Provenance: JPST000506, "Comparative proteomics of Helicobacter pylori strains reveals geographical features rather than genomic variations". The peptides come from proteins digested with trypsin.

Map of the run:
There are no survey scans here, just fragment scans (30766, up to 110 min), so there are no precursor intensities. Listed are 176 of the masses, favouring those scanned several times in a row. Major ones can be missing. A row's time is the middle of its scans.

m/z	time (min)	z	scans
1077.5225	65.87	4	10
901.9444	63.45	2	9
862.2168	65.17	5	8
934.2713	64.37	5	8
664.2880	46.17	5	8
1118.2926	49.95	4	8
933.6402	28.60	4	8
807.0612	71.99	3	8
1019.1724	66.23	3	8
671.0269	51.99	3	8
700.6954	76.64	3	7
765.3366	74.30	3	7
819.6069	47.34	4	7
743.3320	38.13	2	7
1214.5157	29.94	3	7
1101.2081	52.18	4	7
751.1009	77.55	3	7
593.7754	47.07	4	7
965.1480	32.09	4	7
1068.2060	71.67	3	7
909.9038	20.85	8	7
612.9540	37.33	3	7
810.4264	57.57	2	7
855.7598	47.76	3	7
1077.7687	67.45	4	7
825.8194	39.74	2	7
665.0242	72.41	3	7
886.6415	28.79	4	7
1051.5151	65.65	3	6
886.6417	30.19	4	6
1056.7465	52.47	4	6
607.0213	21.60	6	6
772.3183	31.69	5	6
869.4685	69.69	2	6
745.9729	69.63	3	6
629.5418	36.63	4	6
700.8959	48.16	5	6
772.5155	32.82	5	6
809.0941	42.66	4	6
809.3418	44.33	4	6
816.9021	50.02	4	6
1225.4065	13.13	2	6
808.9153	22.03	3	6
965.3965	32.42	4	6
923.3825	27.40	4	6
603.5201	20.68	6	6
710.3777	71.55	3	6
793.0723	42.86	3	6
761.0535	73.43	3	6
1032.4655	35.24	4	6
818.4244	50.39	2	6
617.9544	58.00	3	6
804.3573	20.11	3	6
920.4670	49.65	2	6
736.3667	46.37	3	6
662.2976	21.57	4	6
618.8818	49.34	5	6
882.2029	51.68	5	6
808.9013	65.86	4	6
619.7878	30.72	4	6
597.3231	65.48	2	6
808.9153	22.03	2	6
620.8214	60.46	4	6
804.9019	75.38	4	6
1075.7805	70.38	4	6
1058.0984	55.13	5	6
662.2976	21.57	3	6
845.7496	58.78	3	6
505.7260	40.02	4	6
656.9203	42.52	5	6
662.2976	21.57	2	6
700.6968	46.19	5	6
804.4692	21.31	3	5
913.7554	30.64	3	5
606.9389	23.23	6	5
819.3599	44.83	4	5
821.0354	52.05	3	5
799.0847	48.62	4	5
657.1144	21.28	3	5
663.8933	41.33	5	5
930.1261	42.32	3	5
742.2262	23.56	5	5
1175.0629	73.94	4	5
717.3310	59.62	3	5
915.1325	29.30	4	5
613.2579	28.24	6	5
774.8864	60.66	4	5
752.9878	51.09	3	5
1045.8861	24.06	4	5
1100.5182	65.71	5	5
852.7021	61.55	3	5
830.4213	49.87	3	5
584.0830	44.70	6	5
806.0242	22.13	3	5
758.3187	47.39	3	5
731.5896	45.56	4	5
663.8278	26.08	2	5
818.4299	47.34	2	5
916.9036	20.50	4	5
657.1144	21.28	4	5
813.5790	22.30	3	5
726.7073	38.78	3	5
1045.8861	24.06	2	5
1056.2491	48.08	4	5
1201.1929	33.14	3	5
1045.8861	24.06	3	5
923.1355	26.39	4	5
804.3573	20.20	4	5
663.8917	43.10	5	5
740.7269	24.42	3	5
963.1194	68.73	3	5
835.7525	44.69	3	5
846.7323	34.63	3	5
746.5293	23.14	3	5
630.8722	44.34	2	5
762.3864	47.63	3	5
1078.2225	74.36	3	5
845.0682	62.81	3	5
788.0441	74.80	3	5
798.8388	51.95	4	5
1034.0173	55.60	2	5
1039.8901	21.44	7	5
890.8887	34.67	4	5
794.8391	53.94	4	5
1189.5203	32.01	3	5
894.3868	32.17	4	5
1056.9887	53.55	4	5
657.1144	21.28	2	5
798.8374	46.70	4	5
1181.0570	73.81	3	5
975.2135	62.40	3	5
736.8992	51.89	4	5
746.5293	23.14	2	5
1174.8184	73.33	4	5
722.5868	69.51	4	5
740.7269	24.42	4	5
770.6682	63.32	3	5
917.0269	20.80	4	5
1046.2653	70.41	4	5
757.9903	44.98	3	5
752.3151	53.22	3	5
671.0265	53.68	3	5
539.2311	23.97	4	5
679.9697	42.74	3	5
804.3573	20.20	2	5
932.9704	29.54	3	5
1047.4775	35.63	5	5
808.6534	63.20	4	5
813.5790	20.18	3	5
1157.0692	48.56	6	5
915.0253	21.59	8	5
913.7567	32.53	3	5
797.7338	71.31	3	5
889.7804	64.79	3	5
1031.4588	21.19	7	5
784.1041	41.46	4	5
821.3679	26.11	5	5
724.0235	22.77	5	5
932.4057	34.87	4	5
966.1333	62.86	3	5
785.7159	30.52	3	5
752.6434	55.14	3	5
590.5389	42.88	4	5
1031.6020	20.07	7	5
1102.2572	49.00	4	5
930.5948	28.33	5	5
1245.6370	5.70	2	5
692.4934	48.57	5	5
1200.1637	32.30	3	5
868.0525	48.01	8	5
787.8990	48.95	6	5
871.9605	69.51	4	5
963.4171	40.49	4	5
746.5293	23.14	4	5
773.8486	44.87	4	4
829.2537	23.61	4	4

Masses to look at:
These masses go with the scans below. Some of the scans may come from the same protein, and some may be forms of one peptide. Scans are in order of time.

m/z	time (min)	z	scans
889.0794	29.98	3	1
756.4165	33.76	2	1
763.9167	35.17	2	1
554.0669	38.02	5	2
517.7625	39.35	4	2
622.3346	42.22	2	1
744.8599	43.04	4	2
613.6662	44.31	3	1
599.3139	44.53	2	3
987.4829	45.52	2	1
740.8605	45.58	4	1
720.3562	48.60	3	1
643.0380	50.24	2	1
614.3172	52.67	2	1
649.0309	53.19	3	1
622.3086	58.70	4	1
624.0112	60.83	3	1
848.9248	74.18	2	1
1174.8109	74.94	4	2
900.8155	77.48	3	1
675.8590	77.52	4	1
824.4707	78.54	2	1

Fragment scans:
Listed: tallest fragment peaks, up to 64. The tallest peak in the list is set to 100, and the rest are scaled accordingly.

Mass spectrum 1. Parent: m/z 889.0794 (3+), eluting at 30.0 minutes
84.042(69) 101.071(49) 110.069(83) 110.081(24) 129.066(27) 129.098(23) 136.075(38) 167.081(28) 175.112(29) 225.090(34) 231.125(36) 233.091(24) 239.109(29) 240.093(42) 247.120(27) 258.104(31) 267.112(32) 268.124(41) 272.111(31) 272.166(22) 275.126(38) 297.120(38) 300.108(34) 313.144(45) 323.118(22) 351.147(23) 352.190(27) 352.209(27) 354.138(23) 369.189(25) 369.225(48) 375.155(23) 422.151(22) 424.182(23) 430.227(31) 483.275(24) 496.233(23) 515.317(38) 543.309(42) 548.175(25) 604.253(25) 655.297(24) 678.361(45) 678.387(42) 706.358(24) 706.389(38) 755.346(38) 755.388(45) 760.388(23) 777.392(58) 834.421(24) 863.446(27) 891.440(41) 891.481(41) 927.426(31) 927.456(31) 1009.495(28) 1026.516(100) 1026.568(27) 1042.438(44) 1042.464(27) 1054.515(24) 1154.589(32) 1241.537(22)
Possible peptides: {"RC[+57.0215]LLYAGGYQQNAQN[+0.9840]GDTGNNPPR": 0.95}
Annotated peaks:
m/z 84.042: Imm-Q-NH3
m/z 101.071: Imm-Q
m/z 136.075: Imm-Y
m/z 175.112: y1
m/z 272.166: y2
m/z 300.108: b2-NH3
m/z 352.190: y3-NH3
m/z 369.189: y7-H2O^2
m/z 369.225: y3
m/z 430.227: b3
m/z 483.275: y4
m/z 515.317: a4
m/z 543.309: b4
m/z 706.358: b5
m/z 755.388: y7
m/z 760.388: b6-NH3
m/z 777.392: b6
m/z 834.421: b7
m/z 863.446: a8
m/z 891.440: b8
m/z 927.426: y9
m/z 1026.516: a9
m/z 1042.464: y10
m/z 1054.515: b9
m/z 1241.537: y12

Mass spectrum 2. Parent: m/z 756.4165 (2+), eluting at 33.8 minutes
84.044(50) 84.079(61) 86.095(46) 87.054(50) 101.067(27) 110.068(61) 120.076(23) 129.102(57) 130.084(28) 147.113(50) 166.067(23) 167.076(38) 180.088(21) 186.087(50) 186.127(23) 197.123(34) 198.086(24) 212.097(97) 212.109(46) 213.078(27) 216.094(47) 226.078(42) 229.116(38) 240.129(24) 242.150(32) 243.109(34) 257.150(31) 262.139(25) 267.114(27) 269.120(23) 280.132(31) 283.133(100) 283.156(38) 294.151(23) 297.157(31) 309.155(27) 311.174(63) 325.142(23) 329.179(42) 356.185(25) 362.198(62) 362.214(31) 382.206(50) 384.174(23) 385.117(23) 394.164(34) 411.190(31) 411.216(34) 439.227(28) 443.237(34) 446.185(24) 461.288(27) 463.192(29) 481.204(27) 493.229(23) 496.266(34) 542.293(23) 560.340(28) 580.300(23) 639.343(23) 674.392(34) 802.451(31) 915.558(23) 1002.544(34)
Possible peptides: {"VPNAQSLQNVVSQK": 0.99}
Annotated peaks:
m/z 84.044: Imm-Q-NH3
m/z 84.079: Imm-K-NH3
m/z 86.095: Imm-L/I
m/z 87.054: Imm-N
m/z 129.102: y1-H2O
m/z 130.084: y1-NH3
m/z 147.113: y1
m/z 197.123: b2
m/z 294.151: b3-NH3
m/z 311.174: b3
m/z 329.179: internal-QSL
m/z 362.198: y3
m/z 382.206: b4
m/z 461.288: y4
m/z 493.229: b5-NH3
m/z 560.340: y5
m/z 674.392: y6
m/z 802.451: y7
m/z 915.558: y8
m/z 1002.544: y9

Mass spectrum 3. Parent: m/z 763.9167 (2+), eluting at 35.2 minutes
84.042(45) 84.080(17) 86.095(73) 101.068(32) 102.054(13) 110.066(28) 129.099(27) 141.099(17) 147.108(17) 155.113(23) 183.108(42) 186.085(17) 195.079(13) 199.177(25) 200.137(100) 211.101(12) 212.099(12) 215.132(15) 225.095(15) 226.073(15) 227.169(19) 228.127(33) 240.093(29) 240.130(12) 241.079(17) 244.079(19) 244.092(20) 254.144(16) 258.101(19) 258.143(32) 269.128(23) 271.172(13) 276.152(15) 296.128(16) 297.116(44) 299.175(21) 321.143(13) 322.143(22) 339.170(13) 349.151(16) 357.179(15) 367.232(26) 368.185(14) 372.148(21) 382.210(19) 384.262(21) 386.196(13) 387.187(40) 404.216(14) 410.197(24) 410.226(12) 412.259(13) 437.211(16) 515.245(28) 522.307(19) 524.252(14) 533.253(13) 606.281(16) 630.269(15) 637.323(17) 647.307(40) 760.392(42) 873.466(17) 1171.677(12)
Possible peptides: {"NLQGGALLINEQEK": 0.50, "NIQGGALLINEQEK": 0.50}
Annotated peaks for the leading candidate:
m/z 84.042: Imm-E-H2O
m/z 84.080: Imm-K-NH3
m/z 86.095: Imm-L/I
m/z 101.068: Imm-Q
m/z 102.054: Imm-E
m/z 129.099: y1-H2O
m/z 147.108: y1
m/z 186.085: internal-GGA
m/z 200.137: a2
m/z 211.101: b2-NH3
m/z 228.127: b2
m/z 258.143: y2-H2O
m/z 276.152: y2
m/z 299.175: internal-LQG
m/z 339.170: b3-NH3
m/z 357.179: internal-INE
m/z 372.148: internal-NEQ
m/z 386.196: y3-H2O
m/z 387.187: y3-NH3
m/z 404.216: y3
m/z 515.245: y4-H2O
m/z 524.252: b6-NH3
m/z 533.253: y4
m/z 630.269: y5-NH3
m/z 637.323: b7-NH3
m/z 647.307: y5
m/z 760.392: y6
m/z 873.466: y7
m/z 1171.677: y11

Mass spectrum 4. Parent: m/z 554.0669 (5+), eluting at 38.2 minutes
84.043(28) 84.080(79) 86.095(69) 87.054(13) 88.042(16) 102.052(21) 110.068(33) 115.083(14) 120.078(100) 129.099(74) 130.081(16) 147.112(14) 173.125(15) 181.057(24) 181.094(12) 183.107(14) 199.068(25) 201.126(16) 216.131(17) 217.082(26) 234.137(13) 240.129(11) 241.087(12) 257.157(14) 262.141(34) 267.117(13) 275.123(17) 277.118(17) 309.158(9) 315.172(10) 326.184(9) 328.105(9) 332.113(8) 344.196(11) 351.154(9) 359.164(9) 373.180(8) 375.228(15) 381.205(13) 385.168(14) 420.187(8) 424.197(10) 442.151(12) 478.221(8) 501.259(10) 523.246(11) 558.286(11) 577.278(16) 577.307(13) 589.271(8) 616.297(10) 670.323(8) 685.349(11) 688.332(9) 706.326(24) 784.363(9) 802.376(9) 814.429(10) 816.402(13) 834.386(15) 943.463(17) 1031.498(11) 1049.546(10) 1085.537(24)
Possible peptides: {"DLSVNTGDWFGDMTKRVESWAHSK": 0.25, "[+57.0215]-AFSDPKDLDNYLGSHAPDLSMM[+15.9949]IR": 0.15, "[+57.0215]-AFSDPKDLDNYLGSHAPDLSM[+15.9949]MIR": 0.10, "AFSDPKDLDNYLGSH[+57.0215]APDLSMM[+15.9949]IR": 0.05}
Annotated peaks for the leading candidate:
m/z 84.043: Imm-E-H2O
m/z 84.080: Imm-K-NH3
m/z 86.095: Imm-L/I
m/z 87.054: Imm-N
m/z 88.042: a1
m/z 110.068: Imm-H
m/z 120.078: Imm-F
m/z 130.081: y1-NH3
m/z 147.112: y1
m/z 201.126: a2
m/z 216.131: y2-H2O
m/z 234.137: y2
m/z 315.172: y8^3
m/z 670.323: b7-NH3
m/z 784.363: b8-H2O
m/z 802.376: b8
m/z 816.402: y14^2
m/z 834.386: b15^2
m/z 943.463: y8
m/z 1031.498: y17-H2O^2

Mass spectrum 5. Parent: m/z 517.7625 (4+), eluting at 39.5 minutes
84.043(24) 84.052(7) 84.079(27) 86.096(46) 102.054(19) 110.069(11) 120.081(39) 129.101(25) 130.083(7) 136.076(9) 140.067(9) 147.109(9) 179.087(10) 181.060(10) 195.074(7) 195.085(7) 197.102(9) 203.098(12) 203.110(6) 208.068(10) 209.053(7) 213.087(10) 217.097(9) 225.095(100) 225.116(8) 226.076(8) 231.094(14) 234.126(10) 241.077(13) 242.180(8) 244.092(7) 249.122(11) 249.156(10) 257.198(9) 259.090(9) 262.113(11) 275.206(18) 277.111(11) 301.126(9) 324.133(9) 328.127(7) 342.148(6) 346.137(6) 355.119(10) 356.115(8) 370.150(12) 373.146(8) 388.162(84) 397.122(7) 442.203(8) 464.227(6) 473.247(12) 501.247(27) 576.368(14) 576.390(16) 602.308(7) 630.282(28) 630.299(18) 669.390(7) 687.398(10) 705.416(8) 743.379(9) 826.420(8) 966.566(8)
Possible peptides: {"SHYIELTEENFESTIKK": 0.99}
Annotated peaks:
m/z 84.043: Imm-E-H2O
m/z 84.079: Imm-K-NH3
m/z 86.096: Imm-L/I
m/z 102.054: Imm-E
m/z 110.069: Imm-H
m/z 120.081: Imm-F
m/z 129.101: y1-H2O
m/z 130.083: y1-NH3
m/z 136.076: Imm-Y
m/z 147.109: y1
m/z 197.102: a2
m/z 203.098: internal-TE-CO
m/z 213.087: internal-TE-H2O
m/z 225.095: b2
m/z 231.094: internal-TE
m/z 234.126: internal-NF-CO
m/z 241.077: internal-EE-H2O
m/z 242.180: internal-IK
m/z 244.092: internal-EN
m/z 249.122: internal-FE-CO
m/z 257.198: y2-H2O
m/z 259.090: internal-EE
m/z 262.113: internal-NF
m/z 275.206: y2
m/z 277.111: internal-FE
m/z 301.126: internal-HY
m/z 370.150: b3-H2O
m/z 388.162: b3
m/z 473.247: a4
m/z 501.247: b4
m/z 576.368: y5
m/z 630.282: b5
m/z 687.398: y6-H2O
m/z 705.416: y6
m/z 743.379: b6
m/z 826.420: b7-H2O

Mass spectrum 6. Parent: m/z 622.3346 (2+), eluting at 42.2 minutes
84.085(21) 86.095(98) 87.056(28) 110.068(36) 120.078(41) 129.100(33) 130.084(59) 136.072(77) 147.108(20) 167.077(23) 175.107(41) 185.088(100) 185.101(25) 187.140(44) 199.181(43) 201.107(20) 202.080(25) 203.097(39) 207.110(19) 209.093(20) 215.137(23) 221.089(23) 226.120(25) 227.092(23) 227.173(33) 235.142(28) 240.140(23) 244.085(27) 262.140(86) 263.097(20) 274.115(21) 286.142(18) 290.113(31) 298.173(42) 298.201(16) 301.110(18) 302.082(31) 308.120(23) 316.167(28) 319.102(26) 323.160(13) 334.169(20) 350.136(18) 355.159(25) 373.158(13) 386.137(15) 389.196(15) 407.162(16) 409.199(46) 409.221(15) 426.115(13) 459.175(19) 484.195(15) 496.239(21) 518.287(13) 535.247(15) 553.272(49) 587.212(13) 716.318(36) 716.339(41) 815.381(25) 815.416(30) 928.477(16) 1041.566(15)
Possible peptides: {"TTLLVYGSFDK": 0.99}
Annotated peaks:
m/z 86.095: Imm-L/I
m/z 120.078: Imm-F
m/z 129.100: y1-H2O
m/z 130.084: y1-NH3
m/z 136.072: Imm-Y
m/z 147.108: y1
m/z 175.107: a2
m/z 185.088: b2-H2O
m/z 203.097: b2
m/z 262.140: y2
m/z 290.113: internal-YGS-H2O
m/z 298.173: b3-H2O
m/z 308.120: internal-YGS
m/z 350.136: internal-SFD
m/z 409.199: y3
m/z 496.239: y4
m/z 535.247: y5-H2O
m/z 553.272: y5
m/z 716.318: y6
m/z 815.381: y7
m/z 928.477: y8
m/z 1041.566: y9

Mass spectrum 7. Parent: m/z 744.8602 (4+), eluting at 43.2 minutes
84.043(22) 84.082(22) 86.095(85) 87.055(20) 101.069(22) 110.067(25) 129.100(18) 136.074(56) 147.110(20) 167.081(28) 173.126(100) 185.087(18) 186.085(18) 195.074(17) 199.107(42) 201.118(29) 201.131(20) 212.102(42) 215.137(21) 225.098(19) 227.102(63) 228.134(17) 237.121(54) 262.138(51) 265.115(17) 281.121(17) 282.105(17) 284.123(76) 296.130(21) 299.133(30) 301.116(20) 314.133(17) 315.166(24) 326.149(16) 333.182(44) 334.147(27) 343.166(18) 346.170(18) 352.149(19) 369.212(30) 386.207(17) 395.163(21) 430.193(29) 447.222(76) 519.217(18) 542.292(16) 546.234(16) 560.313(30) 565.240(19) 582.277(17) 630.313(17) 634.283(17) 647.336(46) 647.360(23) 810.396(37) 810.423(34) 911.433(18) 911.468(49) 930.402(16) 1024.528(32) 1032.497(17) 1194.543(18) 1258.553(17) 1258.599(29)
Possible peptides: {"SLQNM[+15.9949]THSTQNPNSPEGLLTYSLNADK": 0.90}
Annotated peaks:
m/z 84.043: Imm-E-H2O
m/z 84.082: Imm-K-NH3
m/z 86.095: Imm-L/I
m/z 87.055: Imm-N
m/z 101.069: Imm-Q
m/z 129.100: y1-H2O
m/z 136.074: Imm-Y
m/z 147.110: y1
m/z 173.126: a2
m/z 186.085: internal-NA
m/z 199.107: internal-PE-CO
m/z 201.118: b2
m/z 212.102: internal-NP
m/z 215.137: internal-LT
m/z 225.098: internal-HS
m/z 227.102: internal-PE
m/z 228.134: internal-LN
m/z 237.121: internal-TY-CO
m/z 262.138: y2
m/z 265.115: internal-TY
m/z 281.121: internal-PNS-H2O
m/z 284.123: internal-PEG
m/z 299.133: internal-PNS
m/z 301.116: internal-NAD
m/z 314.133: internal-SPE
m/z 315.166: y3-H2O
m/z 326.149: internal-THS
m/z 333.182: y3
m/z 352.149: internal-TYS
m/z 386.207: internal-SLNA
m/z 430.193: y4-NH3
m/z 447.222: y4
m/z 542.292: y5-H2O
m/z 560.313: y5
m/z 630.313: y6-NH3
m/z 647.336: y6
m/z 810.396: y7
m/z 911.433: y8
m/z 1024.528: y9
m/z 1194.543: b11-CH4SO
m/z 1258.553: b11
m/z 1258.599: y23-H2O^2

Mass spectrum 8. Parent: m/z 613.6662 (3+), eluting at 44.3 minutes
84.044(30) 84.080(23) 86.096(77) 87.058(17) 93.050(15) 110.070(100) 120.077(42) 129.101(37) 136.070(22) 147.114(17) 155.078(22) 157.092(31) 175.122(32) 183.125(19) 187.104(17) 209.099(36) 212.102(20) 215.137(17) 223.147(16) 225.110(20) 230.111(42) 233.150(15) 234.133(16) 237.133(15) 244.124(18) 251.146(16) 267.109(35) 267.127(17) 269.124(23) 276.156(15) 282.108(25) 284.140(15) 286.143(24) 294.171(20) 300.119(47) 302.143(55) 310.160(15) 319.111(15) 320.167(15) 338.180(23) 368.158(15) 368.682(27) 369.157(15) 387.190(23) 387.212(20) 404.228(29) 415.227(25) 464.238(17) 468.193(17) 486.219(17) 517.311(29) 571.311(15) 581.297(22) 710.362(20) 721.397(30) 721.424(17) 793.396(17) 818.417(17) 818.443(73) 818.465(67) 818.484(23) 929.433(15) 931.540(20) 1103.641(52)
Possible peptides: {"PSDVSLHATLPGFITQR": 0.99}
Annotated peaks:
m/z 84.044: Imm-Q-NH3
m/z 86.096: Imm-L/I
m/z 110.070: Imm-H
m/z 157.092: a2
m/z 175.122: y1
m/z 282.108: b3-H2O
m/z 286.143: y2-NH3
m/z 300.119: b3
m/z 320.167: internal-SLH-H2O
m/z 338.180: internal-SLH
m/z 368.682: b7^2
m/z 387.190: y3-NH3
m/z 404.228: y3
m/z 486.219: b5
m/z 517.311: y4
m/z 581.297: b6-H2O
m/z 721.397: y6
m/z 818.443: y7
m/z 931.540: y8
m/z 1103.641: y10

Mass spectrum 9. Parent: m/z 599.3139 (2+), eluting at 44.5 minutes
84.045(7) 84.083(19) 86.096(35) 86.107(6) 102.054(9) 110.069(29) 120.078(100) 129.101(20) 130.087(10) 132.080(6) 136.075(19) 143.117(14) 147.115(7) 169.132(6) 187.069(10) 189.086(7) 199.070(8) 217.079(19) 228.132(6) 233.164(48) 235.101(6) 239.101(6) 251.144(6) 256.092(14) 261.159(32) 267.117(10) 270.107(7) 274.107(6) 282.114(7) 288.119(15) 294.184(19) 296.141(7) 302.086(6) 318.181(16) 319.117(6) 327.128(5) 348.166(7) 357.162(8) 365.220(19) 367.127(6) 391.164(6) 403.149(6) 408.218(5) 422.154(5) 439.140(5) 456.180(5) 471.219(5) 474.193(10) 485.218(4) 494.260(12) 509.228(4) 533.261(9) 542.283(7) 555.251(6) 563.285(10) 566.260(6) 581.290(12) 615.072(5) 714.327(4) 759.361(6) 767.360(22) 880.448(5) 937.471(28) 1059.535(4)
Possible peptides: {"FLGLGESEAFK": 0.99}
Annotated peaks:
m/z 84.045: Imm-E-H2O
m/z 84.083: Imm-K-NH3
m/z 86.096: Imm-L/I
m/z 102.054: Imm-E
m/z 120.078: Imm-F
m/z 129.101: y1-H2O
m/z 130.087: y1-NH3
m/z 147.115: y1
m/z 187.069: internal-GE
m/z 189.086: internal-ES-CO
m/z 199.070: internal-ES-H2O
m/z 217.079: internal-ES
m/z 228.132: internal-GLG
m/z 233.164: a2
m/z 256.092: internal-GES-H2O
m/z 261.159: b2
m/z 270.107: internal-SEA-H2O
m/z 274.107: internal-GES
m/z 288.119: internal-SEA
m/z 294.184: y2
m/z 318.181: b3
m/z 365.220: y3
m/z 403.149: internal-GESE
m/z 494.260: y4
m/z 563.285: y5-H2O
m/z 581.290: y5
m/z 767.360: y7
m/z 880.448: y8
m/z 937.471: y9

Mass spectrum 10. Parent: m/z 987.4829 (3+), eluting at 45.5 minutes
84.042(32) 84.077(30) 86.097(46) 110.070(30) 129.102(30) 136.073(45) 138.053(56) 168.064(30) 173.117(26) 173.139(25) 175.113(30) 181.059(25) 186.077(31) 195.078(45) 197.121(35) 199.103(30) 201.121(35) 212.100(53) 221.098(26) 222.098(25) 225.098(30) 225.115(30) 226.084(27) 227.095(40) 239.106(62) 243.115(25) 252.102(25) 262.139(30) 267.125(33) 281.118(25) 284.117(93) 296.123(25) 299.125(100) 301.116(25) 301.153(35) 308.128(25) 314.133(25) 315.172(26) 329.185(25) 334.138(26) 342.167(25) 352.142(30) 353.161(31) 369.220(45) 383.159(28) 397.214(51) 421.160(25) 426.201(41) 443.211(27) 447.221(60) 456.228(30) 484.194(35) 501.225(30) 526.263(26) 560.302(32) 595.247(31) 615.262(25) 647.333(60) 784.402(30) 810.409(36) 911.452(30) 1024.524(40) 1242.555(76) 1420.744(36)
Compared with scan 7, the neutral mass is about 15.98 Da lighter. Recurring here: that scan's b2, y2, y4, y5, y6, y7, y8 and y9. Shifted by that mass: that scan's b11 to 1242.555.
Possible peptides: {"SLQNMTHSTQNPNSPEGLLTYSLNADK": 0.85, "SLQNM[+15.9949]THATQNPNSPEGLLTYSLNADK": 0.05}
Annotated peaks for the leading candidate:
m/z 84.042: Imm-E-H2O
m/z 86.097: Imm-L/I
m/z 110.070: Imm-H
m/z 129.102: y1-H2O
m/z 201.121: b2
m/z 262.139: y2
m/z 296.123: internal-SPE-H2O
m/z 301.116: internal-NAD
m/z 314.133: internal-SPE
m/z 315.172: y3-H2O
m/z 329.185: b3
m/z 397.214: internal-PEGL
m/z 426.201: b4-NH3
m/z 443.211: b4
m/z 447.221: y4
m/z 456.228: y8^2
m/z 484.194: internal-NMTH
m/z 560.302: y5
m/z 647.333: y6
m/z 810.409: y7
m/z 911.452: y8
m/z 1024.524: y9
m/z 1242.555: b11
m/z 1420.744: y13

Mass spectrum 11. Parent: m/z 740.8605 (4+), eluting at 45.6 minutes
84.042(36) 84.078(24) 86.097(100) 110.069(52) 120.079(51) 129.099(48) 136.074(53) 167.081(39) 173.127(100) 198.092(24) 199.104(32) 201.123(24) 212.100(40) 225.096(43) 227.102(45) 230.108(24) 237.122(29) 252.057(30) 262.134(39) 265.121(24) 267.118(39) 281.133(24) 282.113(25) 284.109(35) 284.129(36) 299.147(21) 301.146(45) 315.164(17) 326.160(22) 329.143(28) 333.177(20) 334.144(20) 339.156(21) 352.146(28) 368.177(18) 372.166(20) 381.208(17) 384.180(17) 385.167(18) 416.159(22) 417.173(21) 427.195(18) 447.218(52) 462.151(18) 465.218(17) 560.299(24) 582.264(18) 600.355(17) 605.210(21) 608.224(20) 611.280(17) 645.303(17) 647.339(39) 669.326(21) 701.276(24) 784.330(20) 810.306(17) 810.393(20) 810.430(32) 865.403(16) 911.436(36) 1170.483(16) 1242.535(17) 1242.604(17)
Possible peptides: {"SLQNM[+15.9949]THATQNPNSPEGLLTYSLNADK": 0.80, "SLQNMTHSTQNPNSPEGLLTYSLNADK": 0.10}
Annotated peaks for the leading candidate:
m/z 84.042: Imm-E-H2O
m/z 84.078: Imm-K-NH3
m/z 86.097: Imm-L/I
m/z 110.069: Imm-H
m/z 129.099: y1-H2O
m/z 136.074: Imm-Y
m/z 173.127: a2
m/z 201.123: b2
m/z 262.134: y2
m/z 301.146: internal-ATQ
m/z 315.164: y3-H2O
m/z 333.177: y3
m/z 352.146: internal-TYS
m/z 447.218: y4
m/z 560.299: y5
m/z 647.339: y6
m/z 810.393: y7
m/z 911.436: y8
m/z 1242.535: b11

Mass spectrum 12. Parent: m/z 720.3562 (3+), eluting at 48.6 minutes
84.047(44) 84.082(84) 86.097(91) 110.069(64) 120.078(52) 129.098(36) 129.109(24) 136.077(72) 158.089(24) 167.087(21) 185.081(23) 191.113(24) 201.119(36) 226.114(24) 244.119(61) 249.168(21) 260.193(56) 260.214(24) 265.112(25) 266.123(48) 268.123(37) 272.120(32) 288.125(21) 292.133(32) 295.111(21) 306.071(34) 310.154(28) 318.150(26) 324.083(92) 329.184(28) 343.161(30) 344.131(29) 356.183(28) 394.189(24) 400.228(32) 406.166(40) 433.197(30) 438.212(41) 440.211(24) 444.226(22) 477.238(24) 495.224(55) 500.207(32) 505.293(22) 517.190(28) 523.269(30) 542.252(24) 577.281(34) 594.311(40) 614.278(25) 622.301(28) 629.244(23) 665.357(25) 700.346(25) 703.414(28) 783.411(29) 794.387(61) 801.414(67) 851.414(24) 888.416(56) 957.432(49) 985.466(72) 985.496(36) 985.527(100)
Possible peptides: {"N[+0.9840]GVVENYQAVVPSTWNAGPR": 0.85}
Annotated peaks:
m/z 84.047: Imm-E-H2O
m/z 129.109: Imm-R
m/z 136.077: Imm-Y
m/z 158.089: y1-NH3
m/z 244.119: a3
m/z 272.120: b3
m/z 329.184: y3
m/z 400.228: y4
m/z 614.278: b6
m/z 700.346: y6
m/z 783.411: y7-H2O
m/z 801.414: y7
m/z 888.416: y8
m/z 985.496: y9

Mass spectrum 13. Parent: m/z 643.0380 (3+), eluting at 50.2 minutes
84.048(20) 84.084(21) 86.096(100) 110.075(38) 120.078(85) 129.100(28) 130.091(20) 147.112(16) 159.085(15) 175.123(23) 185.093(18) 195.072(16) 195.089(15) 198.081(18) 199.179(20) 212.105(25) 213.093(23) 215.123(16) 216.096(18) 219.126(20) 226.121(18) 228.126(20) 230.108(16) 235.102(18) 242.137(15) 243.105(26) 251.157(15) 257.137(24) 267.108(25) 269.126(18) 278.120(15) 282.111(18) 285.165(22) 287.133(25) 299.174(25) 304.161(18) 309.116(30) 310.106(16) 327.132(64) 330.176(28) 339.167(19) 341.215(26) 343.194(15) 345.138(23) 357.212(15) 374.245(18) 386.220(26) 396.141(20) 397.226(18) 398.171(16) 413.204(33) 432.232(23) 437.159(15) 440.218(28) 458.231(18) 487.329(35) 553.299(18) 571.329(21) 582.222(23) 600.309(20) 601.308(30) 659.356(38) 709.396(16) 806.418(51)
Possible peptides: {"QTDLIVGVSQTNAIINIK": 0.90}
Annotated peaks:
m/z 84.084: Imm-K-NH3
m/z 86.096: Imm-L/I
m/z 129.100: y1-H2O
m/z 130.091: y1-NH3
m/z 147.112: y1
m/z 212.105: b2-H2O
m/z 213.093: b2-NH3
m/z 230.108: b2
m/z 269.126: internal-TNA-H2O
m/z 287.133: internal-TNA
m/z 299.174: internal-NAI
m/z 327.132: b3-H2O
m/z 345.138: b3
m/z 357.212: y3-NH3
m/z 374.245: y3
m/z 440.218: b4-H2O
m/z 458.231: b4
m/z 487.329: y4
m/z 553.299: b5-H2O
m/z 571.329: b5
m/z 709.396: b7-H2O

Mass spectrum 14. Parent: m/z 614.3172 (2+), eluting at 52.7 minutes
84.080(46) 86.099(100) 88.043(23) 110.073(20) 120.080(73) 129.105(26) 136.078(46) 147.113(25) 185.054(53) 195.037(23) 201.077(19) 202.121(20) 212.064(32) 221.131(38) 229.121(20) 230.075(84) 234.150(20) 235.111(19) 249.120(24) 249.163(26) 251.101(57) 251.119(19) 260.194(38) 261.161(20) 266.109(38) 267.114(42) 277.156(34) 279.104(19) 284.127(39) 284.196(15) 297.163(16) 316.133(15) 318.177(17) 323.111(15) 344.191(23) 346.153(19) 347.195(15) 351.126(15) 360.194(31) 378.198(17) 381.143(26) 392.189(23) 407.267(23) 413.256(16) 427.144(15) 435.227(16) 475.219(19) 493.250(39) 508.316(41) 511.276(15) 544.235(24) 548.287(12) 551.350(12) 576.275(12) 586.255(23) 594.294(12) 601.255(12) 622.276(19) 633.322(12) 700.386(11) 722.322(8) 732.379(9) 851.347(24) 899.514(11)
Possible peptides: {"DNVDYLTFLK": 0.99}
Annotated peaks:
m/z 84.080: Imm-K-NH3
m/z 86.099: Imm-L/I
m/z 88.043: a1
m/z 120.080: Imm-F
m/z 129.105: y1-H2O
m/z 136.078: Imm-Y
m/z 147.113: y1
m/z 212.064: b2-H2O
m/z 230.075: b2
m/z 260.194: y2
m/z 392.189: internal-DYL
m/z 407.267: y3
m/z 427.144: b4-NH3
m/z 508.316: y4
m/z 548.287: y9-NH3^2
m/z 899.514: y7

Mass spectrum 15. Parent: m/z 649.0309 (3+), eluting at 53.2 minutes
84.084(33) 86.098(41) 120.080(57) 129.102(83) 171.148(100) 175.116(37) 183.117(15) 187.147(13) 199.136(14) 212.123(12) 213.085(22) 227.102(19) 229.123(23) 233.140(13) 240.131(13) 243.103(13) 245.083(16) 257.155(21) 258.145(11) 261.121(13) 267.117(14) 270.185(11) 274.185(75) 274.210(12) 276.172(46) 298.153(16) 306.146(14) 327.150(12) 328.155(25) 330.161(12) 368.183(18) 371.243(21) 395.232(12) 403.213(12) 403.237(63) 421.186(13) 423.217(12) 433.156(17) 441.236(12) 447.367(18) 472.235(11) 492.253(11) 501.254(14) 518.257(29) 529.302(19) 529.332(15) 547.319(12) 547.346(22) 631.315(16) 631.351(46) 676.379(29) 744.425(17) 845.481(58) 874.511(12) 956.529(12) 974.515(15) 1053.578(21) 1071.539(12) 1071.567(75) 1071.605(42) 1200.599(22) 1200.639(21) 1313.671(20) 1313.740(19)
Possible peptides: {"VVSAFKLEPETLLDEVR": 0.99}
Annotated peaks:
m/z 86.098: Imm-L/I
m/z 120.080: Imm-F
m/z 171.148: a2
m/z 175.116: y1
m/z 227.102: internal-EP
m/z 229.123: internal-LD
m/z 240.131: internal-VSA-H2O
m/z 257.155: y2-NH3
m/z 258.145: internal-VSA
m/z 274.185: y2
m/z 276.172: internal-FK
m/z 306.146: internal-SAF
m/z 328.155: internal-PET
m/z 403.237: y3
m/z 441.236: internal-PETL
m/z 518.257: y4
m/z 631.351: y5
m/z 744.425: y6
m/z 845.481: y7
m/z 874.511: b8
m/z 956.529: y8-H2O
m/z 974.515: y8
m/z 1053.578: y9-H2O
m/z 1071.567: y9
m/z 1200.599: y10
m/z 1313.671: y11

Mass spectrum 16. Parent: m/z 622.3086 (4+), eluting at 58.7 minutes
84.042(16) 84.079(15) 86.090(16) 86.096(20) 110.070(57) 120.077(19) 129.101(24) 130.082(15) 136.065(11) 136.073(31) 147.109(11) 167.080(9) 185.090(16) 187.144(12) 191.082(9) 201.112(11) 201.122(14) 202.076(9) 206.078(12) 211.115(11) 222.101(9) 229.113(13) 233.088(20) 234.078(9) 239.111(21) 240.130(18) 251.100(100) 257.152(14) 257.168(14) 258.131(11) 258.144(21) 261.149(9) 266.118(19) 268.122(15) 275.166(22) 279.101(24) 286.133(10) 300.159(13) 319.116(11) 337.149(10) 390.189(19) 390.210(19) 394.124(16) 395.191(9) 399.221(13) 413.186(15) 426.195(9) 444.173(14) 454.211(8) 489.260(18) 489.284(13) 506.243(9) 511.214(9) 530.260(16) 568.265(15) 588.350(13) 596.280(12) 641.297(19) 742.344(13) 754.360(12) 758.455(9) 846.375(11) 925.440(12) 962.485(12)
Possible peptides: {"DYDLTHTPMFHQIEGLVVDQK": 0.90}
Annotated peaks:
m/z 84.042: Imm-E-H2O
m/z 84.079: Imm-K-NH3
m/z 86.096: Imm-L/I
m/z 110.070: Imm-H
m/z 129.101: y1-H2O
m/z 130.082: y1-NH3
m/z 136.073: Imm-Y
m/z 147.109: y1
m/z 251.100: a2
m/z 258.144: y2-NH3
m/z 275.166: y2
m/z 279.101: b2
m/z 300.159: internal-IEG
m/z 390.189: y3
m/z 394.124: b3
m/z 399.221: internal-EGLV
m/z 413.186: internal-FHQ
m/z 489.260: y4
m/z 588.350: y5
m/z 754.360: internal-PMFHQI
m/z 758.455: y7
m/z 846.375: b7
m/z 925.440: b8-H2O

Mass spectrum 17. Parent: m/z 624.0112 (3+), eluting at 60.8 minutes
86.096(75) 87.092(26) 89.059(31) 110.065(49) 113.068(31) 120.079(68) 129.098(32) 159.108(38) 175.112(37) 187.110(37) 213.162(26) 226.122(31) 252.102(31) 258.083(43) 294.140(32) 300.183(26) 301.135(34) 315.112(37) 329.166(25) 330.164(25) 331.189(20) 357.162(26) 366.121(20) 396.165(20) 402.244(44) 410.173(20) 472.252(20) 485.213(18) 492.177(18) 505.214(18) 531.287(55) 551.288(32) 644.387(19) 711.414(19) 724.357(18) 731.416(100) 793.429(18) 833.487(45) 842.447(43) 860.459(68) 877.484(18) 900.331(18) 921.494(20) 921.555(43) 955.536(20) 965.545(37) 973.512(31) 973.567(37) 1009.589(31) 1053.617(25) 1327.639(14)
Possible peptides: {"SVLIAGPC[+57.0215]VIESLENLR": 0.99}
Annotated peaks:
m/z 86.096: Imm-L/I
m/z 159.108: a2
m/z 187.110: b2
m/z 226.122: internal-AGP
m/z 300.183: b3
m/z 315.112: internal-GPC[+57.0215]
m/z 330.164: internal-IES
m/z 357.162: internal-PC[+57.0215]V
m/z 402.244: y3
m/z 531.287: y4
m/z 644.387: y5
m/z 731.416: y6
m/z 833.487: y15-H2O^2
m/z 842.447: y15^2
m/z 860.459: y7
m/z 955.536: y8-H2O
m/z 973.512: y8

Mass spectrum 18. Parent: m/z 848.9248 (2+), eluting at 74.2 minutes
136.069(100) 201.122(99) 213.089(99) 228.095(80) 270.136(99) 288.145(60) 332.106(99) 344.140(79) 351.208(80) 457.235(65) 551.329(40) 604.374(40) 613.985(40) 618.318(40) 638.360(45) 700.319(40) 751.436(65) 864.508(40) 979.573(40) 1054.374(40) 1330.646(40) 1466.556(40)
Possible peptides: {"GTSEDLDDILSSIFGK": 0.85}
Annotated peaks:
m/z 228.095: b3-H2O
m/z 351.208: y3
m/z 457.235: internal-LDDI
m/z 551.329: y5
m/z 638.360: y6
m/z 751.436: y7
m/z 864.508: y8
m/z 979.573: y9

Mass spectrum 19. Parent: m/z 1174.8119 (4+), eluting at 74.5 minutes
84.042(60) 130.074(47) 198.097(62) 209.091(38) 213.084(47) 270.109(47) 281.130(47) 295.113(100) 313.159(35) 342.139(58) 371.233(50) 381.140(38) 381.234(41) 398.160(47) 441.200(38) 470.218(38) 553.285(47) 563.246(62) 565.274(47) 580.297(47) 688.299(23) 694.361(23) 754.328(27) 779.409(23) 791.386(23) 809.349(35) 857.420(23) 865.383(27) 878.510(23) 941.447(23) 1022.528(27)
Possible peptides: no reliable match

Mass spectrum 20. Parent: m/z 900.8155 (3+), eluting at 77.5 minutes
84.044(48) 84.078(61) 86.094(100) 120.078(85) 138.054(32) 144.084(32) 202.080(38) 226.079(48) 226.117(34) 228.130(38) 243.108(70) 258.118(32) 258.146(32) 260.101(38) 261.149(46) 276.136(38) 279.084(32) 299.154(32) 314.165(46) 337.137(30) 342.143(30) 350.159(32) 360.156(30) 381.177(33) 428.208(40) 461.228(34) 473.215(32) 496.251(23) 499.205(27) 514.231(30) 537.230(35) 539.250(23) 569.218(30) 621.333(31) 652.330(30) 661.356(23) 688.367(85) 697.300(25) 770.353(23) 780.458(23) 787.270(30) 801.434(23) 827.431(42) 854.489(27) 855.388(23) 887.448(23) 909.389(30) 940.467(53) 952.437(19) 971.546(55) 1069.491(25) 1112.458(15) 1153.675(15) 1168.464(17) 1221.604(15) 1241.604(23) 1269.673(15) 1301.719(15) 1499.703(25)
Possible peptides: {"SIAQNAQNIFQALMQAGILGGLANEK": 0.85}
Annotated peaks:
m/z 84.044: Imm-E-H2O
m/z 84.078: Imm-K-NH3
m/z 86.094: Imm-L/I
m/z 120.078: Imm-F
m/z 228.130: internal-LGG
m/z 258.146: y2-H2O
m/z 428.208: internal-LANE
m/z 461.228: y4
m/z 496.251: b5-H2O
m/z 688.367: y7
m/z 801.434: y8
m/z 827.431: b8
m/z 940.467: b9
m/z 971.546: y10
m/z 1241.604: y24-H2O^2
m/z 1301.719: y13

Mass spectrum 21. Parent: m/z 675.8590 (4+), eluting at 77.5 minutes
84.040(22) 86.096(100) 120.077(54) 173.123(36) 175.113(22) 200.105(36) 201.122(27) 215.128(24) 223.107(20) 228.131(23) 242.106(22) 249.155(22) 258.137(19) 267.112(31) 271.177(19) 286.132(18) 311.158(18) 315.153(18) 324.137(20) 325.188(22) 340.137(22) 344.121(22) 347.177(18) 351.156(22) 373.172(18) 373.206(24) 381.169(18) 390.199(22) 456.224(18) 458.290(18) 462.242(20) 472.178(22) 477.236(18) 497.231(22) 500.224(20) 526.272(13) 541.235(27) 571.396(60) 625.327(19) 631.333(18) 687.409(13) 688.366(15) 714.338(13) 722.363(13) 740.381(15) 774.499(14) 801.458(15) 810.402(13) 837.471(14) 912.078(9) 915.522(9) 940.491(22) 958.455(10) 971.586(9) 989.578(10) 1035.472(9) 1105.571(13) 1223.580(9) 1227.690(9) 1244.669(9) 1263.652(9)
Possible peptides: {"SIAQNAQNIFQALMQAGILGGLANEK": 0.90}
Annotated peaks:
m/z 86.096: Imm-L/I
m/z 173.123: a2
m/z 201.122: b2
m/z 228.131: internal-LGG
m/z 258.137: y2-H2O
m/z 347.177: internal-FQA
m/z 373.172: y3-NH3
m/z 390.199: y3
m/z 497.231: b5-NH3
m/z 631.333: y6
m/z 688.366: y7
m/z 801.458: y8
m/z 810.402: b8-NH3
m/z 940.491: b9
m/z 971.586: y10

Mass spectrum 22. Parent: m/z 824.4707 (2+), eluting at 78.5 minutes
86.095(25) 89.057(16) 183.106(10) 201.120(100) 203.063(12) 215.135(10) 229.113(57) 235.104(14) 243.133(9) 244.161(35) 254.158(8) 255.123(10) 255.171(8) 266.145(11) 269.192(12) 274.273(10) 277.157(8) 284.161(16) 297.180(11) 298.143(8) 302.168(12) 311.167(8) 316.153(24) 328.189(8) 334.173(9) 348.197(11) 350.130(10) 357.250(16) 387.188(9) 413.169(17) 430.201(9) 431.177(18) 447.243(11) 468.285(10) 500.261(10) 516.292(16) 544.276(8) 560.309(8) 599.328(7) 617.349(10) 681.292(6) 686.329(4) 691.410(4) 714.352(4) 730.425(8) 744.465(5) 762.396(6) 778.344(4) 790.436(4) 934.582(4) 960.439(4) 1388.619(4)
Possible peptides: {"DLSDIVAYLTSILPK": 0.99}
Annotated peaks:
m/z 86.095: Imm-L/I
m/z 201.120: a2
m/z 203.063: internal-SD
m/z 215.135: internal-LT
m/z 229.113: b2
m/z 235.104: internal-AY
m/z 244.161: y2
m/z 277.157: internal-YL
m/z 284.161: internal-LTS-H2O
m/z 298.143: b3-H2O
m/z 302.168: internal-LTS
m/z 316.153: b3
m/z 328.189: internal-DIV
m/z 334.173: internal-VAY
m/z 348.197: internal-AYL
m/z 357.250: y3
m/z 413.169: b4-H2O
m/z 431.177: b4
m/z 544.276: b5
m/z 714.352: b7
m/z 934.582: y8

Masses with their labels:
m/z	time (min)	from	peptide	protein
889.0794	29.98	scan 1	RC[+57.0215]LLYAGGYQQNAQN[+0.9840]GDTGNNPPR	Outer membrane protein (A0ABD4B6N4)
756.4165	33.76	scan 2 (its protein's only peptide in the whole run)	VPNAQSLQNVVSQK	babB (rests on one peptide)
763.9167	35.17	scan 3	NLQGGALLINEQEK (I or L uncertain)	Polymer-forming cytoskeletal family protein (A0A2T6VND7)
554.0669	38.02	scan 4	DLSVNTGDWFGDMTKRVESWAHSK (only a guess)	-
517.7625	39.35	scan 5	SHYIELTEENFESTIKK	trxA
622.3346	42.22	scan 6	TTLLVYGSFDK	acnB
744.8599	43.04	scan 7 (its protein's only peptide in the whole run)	SLQNM[+15.9949]THSTQNPNSPEGLLTYSLNADK	Outer membrane protein HopM (A0A238GWV5) (rests on one peptide)
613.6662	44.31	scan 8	PSDVSLHATLPGFITQR	acnB
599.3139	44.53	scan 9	FLGLGESEAFK	acnB
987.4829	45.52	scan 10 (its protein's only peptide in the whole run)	SLQNMTHSTQNPNSPEGLLTYSLNADK	Outer membrane protein HopM (A0A238GWV5) (rests on one peptide)
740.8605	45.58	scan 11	SLQNM[+15.9949]THATQNPNSPEGLLTYSLNADK (uncertain)	-
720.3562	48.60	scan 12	N[+0.9840]GVVENYQAVVPSTWNAGPR	Nickel-dependent hydrogenase large subunit (A0A7K1P1Y1)
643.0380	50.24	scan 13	QTDLIVGVSQTNAIINIK	a variant or close relative of kdsA
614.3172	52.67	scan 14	DNVDYLTFLK	bamD
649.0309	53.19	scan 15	VVSAFKLEPETLLDEVR	a variant or close relative of acnB
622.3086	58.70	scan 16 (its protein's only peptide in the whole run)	DYDLTHTPMFHQIEGLVVDQK	pheS (rests on one peptide)
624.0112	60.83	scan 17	SVLIAGPC[+57.0215]VIESLENLR	kdsA
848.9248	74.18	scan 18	GTSEDLDDILSSIFGK	-
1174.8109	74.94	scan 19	not assigned	-
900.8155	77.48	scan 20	SIAQNAQNIFQALMQAGILGGLANEK	a variant or close relative of Outer membrane protein (A0ABD4B6N4)
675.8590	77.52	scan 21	SIAQNAQNIFQALMQAGILGGLANEK	a variant or close relative of Outer membrane protein (A0ABD4B6N4)
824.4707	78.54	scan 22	DLSDIVAYLTSILPK	Cytochrome C (A0A518YH51)

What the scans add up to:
- Scans 1, 20 and 21: 2 peptides of Outer membrane protein (AM496_02780, A0ABD4B6N4) or of its close relatives.
- Scans 6, 8, 9 and 15: 4 peptides of Aconitate hydratase B (acnB, P56418) or of its close relatives.
- Scans 13 and 17: 2 peptides of 2-dehydro-3-deoxyphosphooctonate aldolase (kdsA, A0ABD7CB21) or of its close relatives.